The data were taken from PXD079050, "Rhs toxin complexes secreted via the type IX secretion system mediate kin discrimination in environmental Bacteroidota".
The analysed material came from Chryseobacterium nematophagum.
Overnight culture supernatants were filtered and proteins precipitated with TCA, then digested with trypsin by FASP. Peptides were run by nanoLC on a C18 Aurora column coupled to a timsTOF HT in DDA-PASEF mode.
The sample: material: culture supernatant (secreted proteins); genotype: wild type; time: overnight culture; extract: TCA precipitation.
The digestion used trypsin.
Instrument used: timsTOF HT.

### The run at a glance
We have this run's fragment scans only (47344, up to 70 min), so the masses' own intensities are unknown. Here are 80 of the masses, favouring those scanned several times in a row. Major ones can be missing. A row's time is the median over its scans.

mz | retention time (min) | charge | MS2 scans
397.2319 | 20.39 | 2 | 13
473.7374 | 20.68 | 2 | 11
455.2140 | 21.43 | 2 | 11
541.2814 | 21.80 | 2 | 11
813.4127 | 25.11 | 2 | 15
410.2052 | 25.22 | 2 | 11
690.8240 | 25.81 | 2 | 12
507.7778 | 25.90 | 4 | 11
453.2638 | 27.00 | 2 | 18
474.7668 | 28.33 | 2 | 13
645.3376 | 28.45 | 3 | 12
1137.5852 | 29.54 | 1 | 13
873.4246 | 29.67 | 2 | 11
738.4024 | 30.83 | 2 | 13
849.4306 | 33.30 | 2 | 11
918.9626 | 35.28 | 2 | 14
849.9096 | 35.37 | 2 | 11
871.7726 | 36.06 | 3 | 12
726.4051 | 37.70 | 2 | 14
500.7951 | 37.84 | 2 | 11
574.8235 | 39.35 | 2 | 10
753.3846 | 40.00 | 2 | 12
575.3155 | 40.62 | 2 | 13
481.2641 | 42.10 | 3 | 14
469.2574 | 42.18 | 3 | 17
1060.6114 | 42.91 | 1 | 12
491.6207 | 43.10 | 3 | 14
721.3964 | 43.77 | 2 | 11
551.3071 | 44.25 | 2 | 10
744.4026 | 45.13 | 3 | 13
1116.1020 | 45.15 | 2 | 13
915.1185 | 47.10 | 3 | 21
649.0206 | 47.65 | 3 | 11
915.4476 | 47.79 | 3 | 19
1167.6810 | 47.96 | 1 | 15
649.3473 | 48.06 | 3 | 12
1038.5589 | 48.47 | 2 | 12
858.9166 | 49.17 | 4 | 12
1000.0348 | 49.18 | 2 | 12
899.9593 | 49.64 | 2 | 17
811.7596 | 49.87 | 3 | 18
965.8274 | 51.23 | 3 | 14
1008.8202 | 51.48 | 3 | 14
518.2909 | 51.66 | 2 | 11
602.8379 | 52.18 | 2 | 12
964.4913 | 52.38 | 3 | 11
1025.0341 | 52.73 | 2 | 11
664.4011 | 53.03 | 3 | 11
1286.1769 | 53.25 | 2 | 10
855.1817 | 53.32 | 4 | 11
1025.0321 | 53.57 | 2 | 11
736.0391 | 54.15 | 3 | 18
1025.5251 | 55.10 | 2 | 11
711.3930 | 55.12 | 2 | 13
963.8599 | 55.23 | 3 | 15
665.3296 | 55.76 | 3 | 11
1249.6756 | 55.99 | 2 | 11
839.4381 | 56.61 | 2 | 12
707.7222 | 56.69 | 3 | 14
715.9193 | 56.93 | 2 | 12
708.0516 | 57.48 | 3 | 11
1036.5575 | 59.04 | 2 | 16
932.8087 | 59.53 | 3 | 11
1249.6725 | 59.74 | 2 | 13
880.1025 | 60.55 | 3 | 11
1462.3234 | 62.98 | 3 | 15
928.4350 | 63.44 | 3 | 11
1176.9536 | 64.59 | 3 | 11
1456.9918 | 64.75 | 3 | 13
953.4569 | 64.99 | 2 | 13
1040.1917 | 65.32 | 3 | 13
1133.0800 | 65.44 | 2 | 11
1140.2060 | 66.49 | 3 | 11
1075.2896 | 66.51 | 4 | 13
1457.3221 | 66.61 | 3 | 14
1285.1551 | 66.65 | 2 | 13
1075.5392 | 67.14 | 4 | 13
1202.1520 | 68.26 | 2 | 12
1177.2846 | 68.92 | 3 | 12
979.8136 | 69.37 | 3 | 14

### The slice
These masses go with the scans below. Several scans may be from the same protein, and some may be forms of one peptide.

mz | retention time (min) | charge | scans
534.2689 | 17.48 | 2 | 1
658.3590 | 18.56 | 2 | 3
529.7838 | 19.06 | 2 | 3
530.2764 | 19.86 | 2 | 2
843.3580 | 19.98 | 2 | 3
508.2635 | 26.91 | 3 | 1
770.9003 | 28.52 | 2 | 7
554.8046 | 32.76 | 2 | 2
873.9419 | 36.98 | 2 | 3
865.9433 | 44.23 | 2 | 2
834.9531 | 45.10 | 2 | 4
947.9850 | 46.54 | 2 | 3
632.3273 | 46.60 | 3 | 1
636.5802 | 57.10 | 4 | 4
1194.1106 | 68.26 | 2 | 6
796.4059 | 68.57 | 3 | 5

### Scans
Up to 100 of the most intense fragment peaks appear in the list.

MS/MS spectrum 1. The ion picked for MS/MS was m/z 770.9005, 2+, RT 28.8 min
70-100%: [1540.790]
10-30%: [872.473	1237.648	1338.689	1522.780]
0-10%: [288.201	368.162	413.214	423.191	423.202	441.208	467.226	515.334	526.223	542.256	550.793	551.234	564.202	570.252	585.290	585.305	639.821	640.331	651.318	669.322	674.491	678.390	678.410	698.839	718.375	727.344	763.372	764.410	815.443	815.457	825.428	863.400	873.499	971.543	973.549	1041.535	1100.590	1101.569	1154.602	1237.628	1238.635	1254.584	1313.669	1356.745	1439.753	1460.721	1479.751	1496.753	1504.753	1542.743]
Ranked matches:
  TTTHEVGHYLNLR 0.99
Fragment assignments: 288.201 [y2], 413.214 [a4], 423.202 [b4-H2O], 441.208 [b4], 467.226 [THEV internal], 515.334 [y4], 542.256 [a5], 550.793 [y9 2+], 570.252 [b5], 651.318 [b6-H2O], 669.322 [b6], 678.390 [y5], 815.457 [y6], 863.400 [b8], 872.473 [y7], 971.543 [y8], 1100.590 [y9], 1237.648 [y10], 1338.689 [y11], 1439.753 [y12], 1540.790 [p]

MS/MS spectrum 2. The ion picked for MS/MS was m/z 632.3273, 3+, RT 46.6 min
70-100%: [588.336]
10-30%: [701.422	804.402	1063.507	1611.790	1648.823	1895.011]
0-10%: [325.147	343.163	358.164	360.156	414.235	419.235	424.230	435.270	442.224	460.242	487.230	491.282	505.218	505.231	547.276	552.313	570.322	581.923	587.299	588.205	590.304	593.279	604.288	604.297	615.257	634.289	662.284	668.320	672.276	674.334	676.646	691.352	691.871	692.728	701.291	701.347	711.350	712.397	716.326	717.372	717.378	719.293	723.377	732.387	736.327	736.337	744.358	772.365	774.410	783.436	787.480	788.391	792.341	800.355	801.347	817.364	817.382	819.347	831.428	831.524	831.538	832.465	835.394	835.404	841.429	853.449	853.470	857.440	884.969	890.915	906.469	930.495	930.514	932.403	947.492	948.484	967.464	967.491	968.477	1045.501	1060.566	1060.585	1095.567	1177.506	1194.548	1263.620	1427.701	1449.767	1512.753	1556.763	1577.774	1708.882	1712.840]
Ranked matches:
  ISYNNSGVLDMIPGSTVK 0.90
Fragment assignments: 343.163 [PGST internal], 491.282 [y5], 570.322 [y6-H2O], 588.336 [y6], 662.284 [b6-NH3], 701.422 [y7], 719.293 [b7-NH3], 736.327 [b7], 817.382 [b8-H2O], 832.465 [y8], 835.394 [b8], 947.492 [y9], 948.484 [b9], 1045.501 [b10-H2O], 1060.566 [y10], 1063.507 [b10], 1177.506 [b11-NH3], 1194.548 [b11]

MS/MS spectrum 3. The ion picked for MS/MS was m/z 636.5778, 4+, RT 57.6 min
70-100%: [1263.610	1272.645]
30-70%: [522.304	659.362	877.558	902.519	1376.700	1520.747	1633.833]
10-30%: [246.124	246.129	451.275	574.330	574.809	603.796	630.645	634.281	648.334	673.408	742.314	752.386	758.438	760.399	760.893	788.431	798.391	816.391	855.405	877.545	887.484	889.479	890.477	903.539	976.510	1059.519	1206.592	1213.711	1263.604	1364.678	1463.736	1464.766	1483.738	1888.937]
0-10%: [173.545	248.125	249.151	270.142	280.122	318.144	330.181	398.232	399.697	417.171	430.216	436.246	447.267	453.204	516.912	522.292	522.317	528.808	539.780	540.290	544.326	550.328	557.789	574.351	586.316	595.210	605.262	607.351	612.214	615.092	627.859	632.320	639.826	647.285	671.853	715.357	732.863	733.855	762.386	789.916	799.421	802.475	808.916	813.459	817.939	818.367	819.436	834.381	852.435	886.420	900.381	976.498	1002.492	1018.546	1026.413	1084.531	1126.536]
Ranked matches:
  IYDANGLSLLTSFATSTDVAEAKR 0.90
Fragment assignments: 574.330 [y5], 574.809 [y11 2+], 632.320 [p-NH3 4+], 634.281 [b6], 639.826 [y12-NH3 2+], 648.334 [y12 2+], 673.408 [y6], 733.855 [y14-NH3 2+], 788.431 [y7], 789.916 [y15-H2O 2+], 816.391 [b8-H2O], 889.479 [y8], 890.477 [y17-NH3 2+], 976.510 [y9], 1206.592 [y23-H2O 2+], 1364.678 [y13-H2O], 1483.738 [y14]

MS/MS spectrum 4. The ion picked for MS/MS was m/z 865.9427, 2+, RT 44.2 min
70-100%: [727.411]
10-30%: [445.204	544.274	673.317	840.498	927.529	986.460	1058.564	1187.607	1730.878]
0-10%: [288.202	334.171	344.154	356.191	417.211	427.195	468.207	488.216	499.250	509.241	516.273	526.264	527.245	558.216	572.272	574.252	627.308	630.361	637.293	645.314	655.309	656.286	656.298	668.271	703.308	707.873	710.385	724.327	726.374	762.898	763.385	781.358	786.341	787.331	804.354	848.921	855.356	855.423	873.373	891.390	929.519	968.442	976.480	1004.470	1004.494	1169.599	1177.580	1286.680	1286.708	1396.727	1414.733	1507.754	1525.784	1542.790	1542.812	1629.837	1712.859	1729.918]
Ranked matches:
  TSQQVEMSIPINDLR 0.99
Fragment assignments: 288.202 [y2], 356.191 [QQV internal], 417.211 [a4], 427.195 [b4-H2O], 445.204 [b4], 488.216 [QVEM internal], 526.264 [b5-H2O], 527.245 [b5-NH3], 544.274 [b5], 630.361 [y5], 655.309 [b6-H2O], 656.286 [b6-NH3], 673.317 [b6], 707.873 [y12 2+], 710.385 [y6-NH3], 727.411 [y6], 762.898 [y13-H2O 2+], 763.385 [y13-NH3 2+], 786.341 [b7-H2O], 787.331 [b7-NH3], 804.354 [b7], 840.498 [y7], 873.373 [b8-H2O], 891.390 [b8], 927.529 [y8], 976.480 [a9], 986.460 [b9-H2O], 1004.470 [b9], 1058.564 [y9], 1169.599 [y10-H2O], 1187.607 [y10], 1286.680 [y11], 1396.727 [y12-H2O], 1414.733 [y12], 1525.784 [y13-NH3], 1542.790 [y13], 1629.837 [y14], 1730.878 [p]

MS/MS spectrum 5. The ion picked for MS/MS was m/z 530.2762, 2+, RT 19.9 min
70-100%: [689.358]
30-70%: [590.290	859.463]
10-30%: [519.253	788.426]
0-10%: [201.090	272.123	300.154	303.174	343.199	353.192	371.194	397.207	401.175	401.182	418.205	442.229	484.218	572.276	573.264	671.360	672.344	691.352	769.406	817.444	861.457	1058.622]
Ranked matches:
  AQ[Deamidated]AVVATDGAR 0.98
Fragment assignments: 201.090 [b2], 272.123 [b3], 300.154 [Q[Deamidated]AV internal], 343.199 [a4], 371.194 [b4], 401.175 [y4-NH3], 418.205 [y4], 519.253 [y5], 572.276 [y6-H2O], 573.264 [y6-NH3], 590.290 [y6], 689.358 [y7], 788.426 [y8], 859.463 [y9]

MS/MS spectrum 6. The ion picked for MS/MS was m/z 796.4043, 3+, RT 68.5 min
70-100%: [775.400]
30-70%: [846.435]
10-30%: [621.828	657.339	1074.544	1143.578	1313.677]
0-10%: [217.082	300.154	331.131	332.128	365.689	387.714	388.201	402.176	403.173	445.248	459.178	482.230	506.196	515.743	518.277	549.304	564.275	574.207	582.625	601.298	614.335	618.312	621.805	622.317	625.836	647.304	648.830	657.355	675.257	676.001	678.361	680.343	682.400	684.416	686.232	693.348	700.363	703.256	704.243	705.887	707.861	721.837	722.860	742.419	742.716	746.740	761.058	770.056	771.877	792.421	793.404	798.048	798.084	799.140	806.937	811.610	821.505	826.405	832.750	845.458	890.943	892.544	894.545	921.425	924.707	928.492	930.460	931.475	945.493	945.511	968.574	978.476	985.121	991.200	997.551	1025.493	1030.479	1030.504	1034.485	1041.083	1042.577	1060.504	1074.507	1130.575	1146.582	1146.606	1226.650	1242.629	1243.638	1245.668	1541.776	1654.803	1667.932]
Ranked matches:
  N[Deamidated]TNAGDFPLVLVAEVAPPVYN[Deamidated]GK 0.90
  NTN[Deamidated]AGDFPLVLVAEVAPPVYN[Deamidated]GK 0.10
Fragment assignments for the first candidate: 217.082 [b2], 300.154 [VAE internal], 331.131 [b3], 388.201 [y7 2+], 459.178 [b5], 482.230 [y4], 564.275 [y5-NH3], 574.207 [b6], 703.256 [b7-H2O], 704.243 [b7-NH3], 775.400 [y7], 846.435 [y8], 928.492 [y9-NH3], 945.511 [y9], 1030.479 [b10], 1074.544 [y10], 1143.578 [b11], 1226.650 [y12-H2O], 1242.629 [b12], 1313.677 [b13], 1541.776 [b15]

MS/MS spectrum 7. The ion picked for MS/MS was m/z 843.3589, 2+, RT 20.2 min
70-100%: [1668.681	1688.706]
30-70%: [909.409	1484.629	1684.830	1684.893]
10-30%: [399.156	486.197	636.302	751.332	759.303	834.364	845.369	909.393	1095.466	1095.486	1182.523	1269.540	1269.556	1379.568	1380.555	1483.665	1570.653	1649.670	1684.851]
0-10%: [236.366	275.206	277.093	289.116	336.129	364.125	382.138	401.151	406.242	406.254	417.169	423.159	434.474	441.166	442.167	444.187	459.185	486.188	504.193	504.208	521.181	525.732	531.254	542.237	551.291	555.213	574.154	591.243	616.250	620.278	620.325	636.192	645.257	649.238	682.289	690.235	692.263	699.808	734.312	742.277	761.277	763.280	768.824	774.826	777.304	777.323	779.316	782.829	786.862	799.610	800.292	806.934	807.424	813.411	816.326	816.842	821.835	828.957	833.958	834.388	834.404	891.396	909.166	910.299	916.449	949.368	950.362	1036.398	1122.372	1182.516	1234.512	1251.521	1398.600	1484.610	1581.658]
Ranked matches:
  NSSQSSWGTN[Deamidated]DDMKK 0.98
Fragment assignments: 275.206 [y2], 289.116 [b3], 399.156 [b4-H2O], 406.254 [y3], 417.169 [b4], 486.197 [b5-H2O], 504.208 [b5], 591.243 [b6], 636.302 [y5], 734.312 [y6-NH3], 751.332 [y6], 759.303 [b7-H2O], 777.323 [b7], 816.326 [b8-H2O], 834.364 [p-H2O 2+], 891.396 [y8-H2O], 909.393 [y8], 1095.486 [y9], 1182.516 [y10], 1251.521 [y11-H2O], 1269.540 [y11], 1379.568 [y12-H2O], 1380.555 [y12-NH3], 1484.629 [y13]

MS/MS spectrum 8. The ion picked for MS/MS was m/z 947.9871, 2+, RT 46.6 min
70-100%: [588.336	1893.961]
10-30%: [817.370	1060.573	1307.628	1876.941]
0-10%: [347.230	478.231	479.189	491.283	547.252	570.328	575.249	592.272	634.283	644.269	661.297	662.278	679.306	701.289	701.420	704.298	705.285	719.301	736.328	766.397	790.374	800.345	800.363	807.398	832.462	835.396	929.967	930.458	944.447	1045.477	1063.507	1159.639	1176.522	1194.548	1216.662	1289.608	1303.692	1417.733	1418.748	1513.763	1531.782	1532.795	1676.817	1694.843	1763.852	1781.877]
The same neutral mass as scan 2, in a different charge state and at about the same time. Shared peaks include scan 2's b8, b10, b11, y5, y6, y7, y8 and y10.
Ranked matches:
  ISYNNSGVLDMIPGSTVK 0.99
Fragment assignments: 347.230 [y3], 478.231 [b4], 479.189 [SYNN internal], 491.283 [y5], 570.328 [y6-H2O], 575.249 [b5-NH3], 588.336 [y6], 592.272 [b5], 661.297 [b6-H2O], 662.278 [b6-NH3], 679.306 [b6], 701.420 [y7], 719.301 [b7-NH3], 736.328 [b7], 766.397 [y15 2+], 807.398 [a8], 832.462 [y8], 835.396 [b8], 1060.573 [y10], 1063.507 [b10], 1159.639 [y11], 1194.548 [b11], 1216.662 [y12], 1303.692 [y13], 1307.628 [b12], 1417.733 [y14], 1418.748 [y14 13C], 1513.763 [y15-H2O], 1531.782 [y15], 1532.795 [y15 13C], 1694.843 [y16], 1763.852 [y17-H2O], 1781.877 [y17]

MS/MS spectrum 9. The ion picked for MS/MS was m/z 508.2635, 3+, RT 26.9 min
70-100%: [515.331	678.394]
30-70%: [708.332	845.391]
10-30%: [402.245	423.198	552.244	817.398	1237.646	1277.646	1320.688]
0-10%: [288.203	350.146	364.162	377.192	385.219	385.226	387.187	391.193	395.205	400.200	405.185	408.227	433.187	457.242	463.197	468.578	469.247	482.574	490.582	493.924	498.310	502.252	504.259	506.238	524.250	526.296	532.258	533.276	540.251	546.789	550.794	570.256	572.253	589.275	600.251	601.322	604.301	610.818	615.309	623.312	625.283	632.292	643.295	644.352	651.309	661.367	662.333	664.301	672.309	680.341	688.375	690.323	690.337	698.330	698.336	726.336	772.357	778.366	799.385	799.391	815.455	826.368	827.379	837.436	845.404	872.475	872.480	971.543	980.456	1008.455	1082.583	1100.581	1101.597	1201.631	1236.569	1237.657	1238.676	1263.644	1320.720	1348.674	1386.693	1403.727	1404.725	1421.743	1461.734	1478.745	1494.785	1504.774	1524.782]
Ranked matches:
  TTT[Dehydrated]HEVGHYLNLR 0.45
  TT[Dehydrated]THEVGHYLNLR 0.20
  T[Dehydrated]TTHEVGHYLNLR 0.20
Fragment assignments for the first candidate: 288.203 [y2], 350.146 [T[Dehydrated]HE internal], 385.219 [y3-NH3], 395.205 [a4], 402.245 [y3], 405.185 [b4-H2O], 408.227 [y6 2+], 423.198 [b4], 498.310 [y4-NH3], 515.331 [y4], 524.250 [a5], 550.794 [y9 2+], 552.244 [b5], 610.818 [y10-NH3 2+], 623.312 [a6], 651.309 [b6], 661.367 [y5-NH3], 678.394 [y5], 680.341 [a7], 690.323 [b7-H2O], 708.332 [b7], 815.455 [y6], 817.398 [a8], 827.379 [b8-H2O], 845.391 [b8], 872.475 [y7], 971.543 [y8], 980.456 [a9], 1008.455 [b9], 1082.583 [y9-H2O], 1100.581 [y9], 1237.646 [y10], 1320.688 [y11], 1348.674 [b12], 1403.727 [y12-H2O], 1421.743 [y12]

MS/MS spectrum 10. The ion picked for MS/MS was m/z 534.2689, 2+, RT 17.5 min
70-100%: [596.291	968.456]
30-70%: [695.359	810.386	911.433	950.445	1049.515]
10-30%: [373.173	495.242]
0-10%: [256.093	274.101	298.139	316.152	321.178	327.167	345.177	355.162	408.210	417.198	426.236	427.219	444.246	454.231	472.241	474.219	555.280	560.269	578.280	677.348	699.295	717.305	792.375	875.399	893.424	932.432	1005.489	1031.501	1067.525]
Ranked matches:
  VGTDVTSSSSK 0.99
Fragment assignments: 298.139 [TDV-H2O internal], 316.152 [TDV internal], 321.178 [y3], 345.177 [a4], 355.162 [b4-H2O], 373.173 [b4], 408.210 [y4], 417.198 [TDVT internal], 444.246 [a5], 454.231 [b5-H2O], 472.241 [b5], 495.242 [y5], 555.280 [b6-H2O], 578.280 [y6-H2O], 596.291 [y6], 677.348 [y7-H2O], 695.359 [y7], 792.375 [y8-H2O], 810.386 [y8], 893.424 [y9-H2O], 911.433 [y9], 950.445 [y10-H2O], 968.456 [y10], 1067.525 [p]

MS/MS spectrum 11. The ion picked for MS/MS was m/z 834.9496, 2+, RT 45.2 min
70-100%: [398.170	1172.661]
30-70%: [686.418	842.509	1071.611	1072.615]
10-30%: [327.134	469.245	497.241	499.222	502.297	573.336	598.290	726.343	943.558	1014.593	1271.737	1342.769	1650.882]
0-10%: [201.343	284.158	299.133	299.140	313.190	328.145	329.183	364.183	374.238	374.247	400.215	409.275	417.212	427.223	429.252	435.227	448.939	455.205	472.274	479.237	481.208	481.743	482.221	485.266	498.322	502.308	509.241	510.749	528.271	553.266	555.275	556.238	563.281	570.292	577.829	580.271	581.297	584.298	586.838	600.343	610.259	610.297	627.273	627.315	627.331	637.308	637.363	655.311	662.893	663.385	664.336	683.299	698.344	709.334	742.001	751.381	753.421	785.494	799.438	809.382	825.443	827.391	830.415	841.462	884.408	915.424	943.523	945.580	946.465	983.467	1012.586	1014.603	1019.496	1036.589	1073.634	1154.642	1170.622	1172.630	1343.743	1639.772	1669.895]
Ranked matches:
  YYAVTGATGVLAQLNK 0.99
Fragment assignments: 299.140 [a2], 313.190 [LAQ internal], 327.134 [b2], 329.183 [AVTG internal], 374.238 [y3], 398.170 [b3], 435.227 [YAVT internal], 469.245 [a4], 472.274 [y9 2+], 479.237 [b4-H2O], 485.266 [y4-NH3], 497.241 [b4], 502.297 [y4], 570.292 [a5], 573.336 [y5], 577.829 [y12-H2O 2+], 580.271 [b5-H2O], 586.838 [y12 2+], 598.290 [b5], 627.315 [a6], 637.308 [b6-H2O], 655.311 [b6], 662.893 [y14-H2O 2+], 663.385 [y14-NH3 2+], 686.418 [y6], 726.343 [b7], 753.421 [y15 2+], 785.494 [y7], 809.382 [b8-H2O], 827.391 [b8], 842.509 [y8], 884.408 [b9], 943.558 [y9], 983.467 [b10], 1014.593 [y10], 1071.611 [y11], 1072.615 [y11 13C], 1154.642 [y12-H2O], 1172.661 [y12], 1271.737 [y13], 1342.769 [y14]

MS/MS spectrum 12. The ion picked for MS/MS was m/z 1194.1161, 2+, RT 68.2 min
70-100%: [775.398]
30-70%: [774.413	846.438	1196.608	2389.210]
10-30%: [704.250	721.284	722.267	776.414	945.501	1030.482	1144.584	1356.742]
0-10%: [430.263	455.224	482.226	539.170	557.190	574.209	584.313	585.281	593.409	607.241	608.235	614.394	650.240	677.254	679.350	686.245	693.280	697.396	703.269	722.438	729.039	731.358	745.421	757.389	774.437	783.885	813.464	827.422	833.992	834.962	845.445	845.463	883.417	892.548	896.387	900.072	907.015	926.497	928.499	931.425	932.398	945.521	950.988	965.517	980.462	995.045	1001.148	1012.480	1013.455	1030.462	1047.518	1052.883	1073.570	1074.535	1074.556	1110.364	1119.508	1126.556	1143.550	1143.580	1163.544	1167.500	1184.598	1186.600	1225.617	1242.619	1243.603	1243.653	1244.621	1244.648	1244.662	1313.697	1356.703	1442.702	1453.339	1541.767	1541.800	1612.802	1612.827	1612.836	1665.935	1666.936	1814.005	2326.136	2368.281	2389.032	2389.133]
The same neutral mass as scan 6, at another charge and at about the same time. A modification may sit on another residue here, which would move the fragments between the two sites. Recurring here: that scan's b12, b13, b15, y4, y7, y8, y9 and y10.
Ranked matches:
  NTN[Deamidated]AGDFPLVLVAEVAPPVYN[Deamidated]GK 0.90
Fragment assignments: 482.226 [y4], 557.190 [b6-NH3], 574.209 [b6], 693.280 [a7], 703.269 [b7-H2O], 704.250 [b7-NH3], 721.284 [b7], 775.398 [y7], 846.438 [y8], 931.425 [b9], 945.501 [y9], 1012.480 [b10-H2O], 1013.455 [b10-NH3], 1030.482 [b10], 1074.556 [y10], 1126.556 [b11-NH3], 1143.580 [b11], 1225.617 [b12-NH3], 1242.619 [b12], 1244.648 [y12], 1313.697 [b13], 1442.702 [b14], 1541.800 [b15], 1612.827 [b16], 1666.936 [y16], 1814.005 [y17]

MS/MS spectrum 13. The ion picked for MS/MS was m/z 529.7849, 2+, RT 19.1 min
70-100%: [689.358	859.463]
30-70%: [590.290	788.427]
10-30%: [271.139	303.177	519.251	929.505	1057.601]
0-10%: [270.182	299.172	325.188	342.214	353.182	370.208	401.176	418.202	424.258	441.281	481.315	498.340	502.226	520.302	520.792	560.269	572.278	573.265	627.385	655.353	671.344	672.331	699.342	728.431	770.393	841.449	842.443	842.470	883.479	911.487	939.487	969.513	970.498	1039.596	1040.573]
Against scan 5, this peptide measures about 0.98 Da lighter. The peaks in common include scan 5's y4, y5, y6, y7, y8 and y9. Moved by the same mass: scan 5's b3 to 271.139, b4 to 370.208.
Ranked matches:
  AQAVVATDGAR 0.99
Fragment assignments: 270.182 [AVV internal], 271.139 [b3], 299.172 [QAV internal], 303.177 [y3], 342.214 [a4], 353.182 [b4-NH3], 370.208 [b4], 401.176 [y4-NH3], 418.202 [y4], 502.226 [y5-NH3], 519.251 [y5], 572.278 [y6-H2O], 573.265 [y6-NH3], 590.290 [y6], 671.344 [y7-H2O], 672.331 [y7-NH3], 689.358 [y7], 788.427 [y8], 841.449 [y9-H2O], 842.443 [y9-NH3], 859.463 [y9], 969.513 [y10-H2O], 970.498 [y10-NH3]

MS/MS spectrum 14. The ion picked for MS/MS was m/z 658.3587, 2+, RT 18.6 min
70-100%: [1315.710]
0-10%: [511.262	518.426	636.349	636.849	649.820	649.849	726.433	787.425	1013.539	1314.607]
Ranked matches:
  TRAQAVVATDGAR 0.60
Fragment assignments: 511.262 [b5-NH3], 649.849 [p-NH3 2+], 726.433 [b7], 1013.539 [b10], 1315.710 [p]

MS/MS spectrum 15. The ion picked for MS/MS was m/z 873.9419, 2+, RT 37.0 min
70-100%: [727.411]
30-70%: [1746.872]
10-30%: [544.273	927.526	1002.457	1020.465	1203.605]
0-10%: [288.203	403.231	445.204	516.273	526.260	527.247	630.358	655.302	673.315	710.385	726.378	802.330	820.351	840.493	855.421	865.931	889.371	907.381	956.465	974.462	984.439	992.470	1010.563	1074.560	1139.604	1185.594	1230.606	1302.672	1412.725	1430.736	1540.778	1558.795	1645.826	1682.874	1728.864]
Compared with scan 4, this peptide measures about 16.00 Da heavier. The peaks in common include scan 4's b4, b5, b6, y2, y5, y6, y7 and y8. Shifted by that mass: scan 4's b7 to 820.351, b8 to 907.381, b9 to 1020.465, y9 to 1074.560, y10 to 1203.605.
Ranked matches:
  TSQQVEM[Oxidation]SIPINDLR 0.99
Fragment assignments: 288.203 [y2], 403.231 [y3], 445.204 [b4], 526.260 [b5-H2O], 527.247 [b5-NH3], 544.273 [b5], 630.358 [y5], 655.302 [b6-H2O], 673.315 [b6], 710.385 [y6-NH3], 727.411 [y6], 820.351 [b7], 840.493 [y7], 889.371 [b8-H2O], 907.381 [b8], 927.526 [y8], 956.465 [b9-CH4SO], 992.470 [a9], 1002.457 [b9-H2O], 1010.563 [y9-CH4SO], 1020.465 [b9], 1074.560 [y9], 1139.604 [y10-CH4SO], 1185.594 [y10-H2O], 1203.605 [y10], 1230.606 [b11], 1302.672 [y11], 1412.725 [y12-H2O], 1430.736 [y12], 1540.778 [y13-H2O], 1558.795 [y13], 1645.826 [y14], 1746.872 [p]

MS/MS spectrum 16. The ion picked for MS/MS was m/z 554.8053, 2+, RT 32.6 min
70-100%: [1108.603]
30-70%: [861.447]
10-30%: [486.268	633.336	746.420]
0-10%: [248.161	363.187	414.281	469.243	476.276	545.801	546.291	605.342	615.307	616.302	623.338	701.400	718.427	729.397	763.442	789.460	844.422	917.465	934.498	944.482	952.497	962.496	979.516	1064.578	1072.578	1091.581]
Ranked matches:
  RTLDFLDTK 0.99
Fragment assignments: 248.161 [y2], 363.187 [y3], 469.243 [b4-NH3], 476.276 [y4], 486.268 [b4], 545.801 [p-H2O 2+], 546.291 [p-NH3 2+], 605.342 [a5], 623.338 [y5], 633.336 [b5], 718.427 [a6], 729.397 [b6-NH3], 746.420 [b6], 844.422 [b7-NH3], 861.447 [b7], 934.498 [a8], 944.482 [b8-H2O], 952.497 [y8], 962.496 [b8], 1108.603 [p]

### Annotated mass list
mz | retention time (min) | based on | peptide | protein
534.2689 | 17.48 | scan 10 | VGTDVTSSSSK | LVIVD repeat-containing protein (A0A3M7LEA9)
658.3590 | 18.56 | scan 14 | TRAQAVVATDGAR (uncertain) | Zinc metalloprotease (A0A3M7LD45), if the peptide is right
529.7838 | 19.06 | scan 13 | AQAVVATDGAR | Zinc metalloprotease (A0A3M7LD45)
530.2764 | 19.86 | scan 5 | AQ[Deamidated]AVVATDGAR | Zinc metalloprotease (A0A3M7LD45)
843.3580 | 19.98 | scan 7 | NSSQSSWGTN[Deamidated]DDMKK | Zinc metalloprotease (A0A3M7LD45)
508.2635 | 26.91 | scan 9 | TTT[Dehydrated]HEVGHYLNLR (site uncertain) | Zinc metalloprotease (A0A3M7LD45)
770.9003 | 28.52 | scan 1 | TTTHEVGHYLNLR | Zinc metalloprotease (A0A3M7LD45)
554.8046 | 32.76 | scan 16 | RTLDFLDTK | LVIVD repeat-containing protein (A0A3M7LEA9)
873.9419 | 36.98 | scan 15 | TSQQVEM[Oxidation]SIPINDLR | LVIVD repeat-containing protein (A0A3M7LEA9)
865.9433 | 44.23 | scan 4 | TSQQVEMSIPINDLR | LVIVD repeat-containing protein (A0A3M7LEA9)
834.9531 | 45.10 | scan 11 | YYAVTGATGVLAQLNK | LVIVD repeat-containing protein (A0A3M7LEA9)
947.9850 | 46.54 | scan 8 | ISYNNSGVLDMIPGSTVK | LVIVD repeat-containing protein (A0A3M7LEA9)
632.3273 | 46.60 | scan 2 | ISYNNSGVLDMIPGSTVK | LVIVD repeat-containing protein (A0A3M7LEA9)
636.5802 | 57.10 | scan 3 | IYDANGLSLLTSFATSTDVAEAKR | LVIVD repeat-containing protein (A0A3M7LEA9)
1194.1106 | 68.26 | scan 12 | NTN[Deamidated]AGDFPLVLVAEVAPPVYN[Deamidated]GK | a variant or close relative of LVIVD repeat-containing protein (A0A3M7LEA9)
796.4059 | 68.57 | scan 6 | N[Deamidated]TNAGDFPLVLVAEVAPPVYN[Deamidated]GK (site uncertain) | a variant or close relative of LVIVD repeat-containing protein (A0A3M7LEA9)

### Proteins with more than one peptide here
- Scans 1, 5, 7, 9 and 13: 3 peptides of Zinc metalloprotease (D1632_04510, A0A3M7LD45). These scans cover residues 157-171, 236-248 and 315-325 of its 330 residues. Scan 14 may belong here too.
- Scans 2, 3, 4, 6, 8, 10, 11, 12, 15 and 16: 7 peptides of LVIVD repeat-containing protein (D1632_05215, A0A3M7LEA9) or of its close relatives.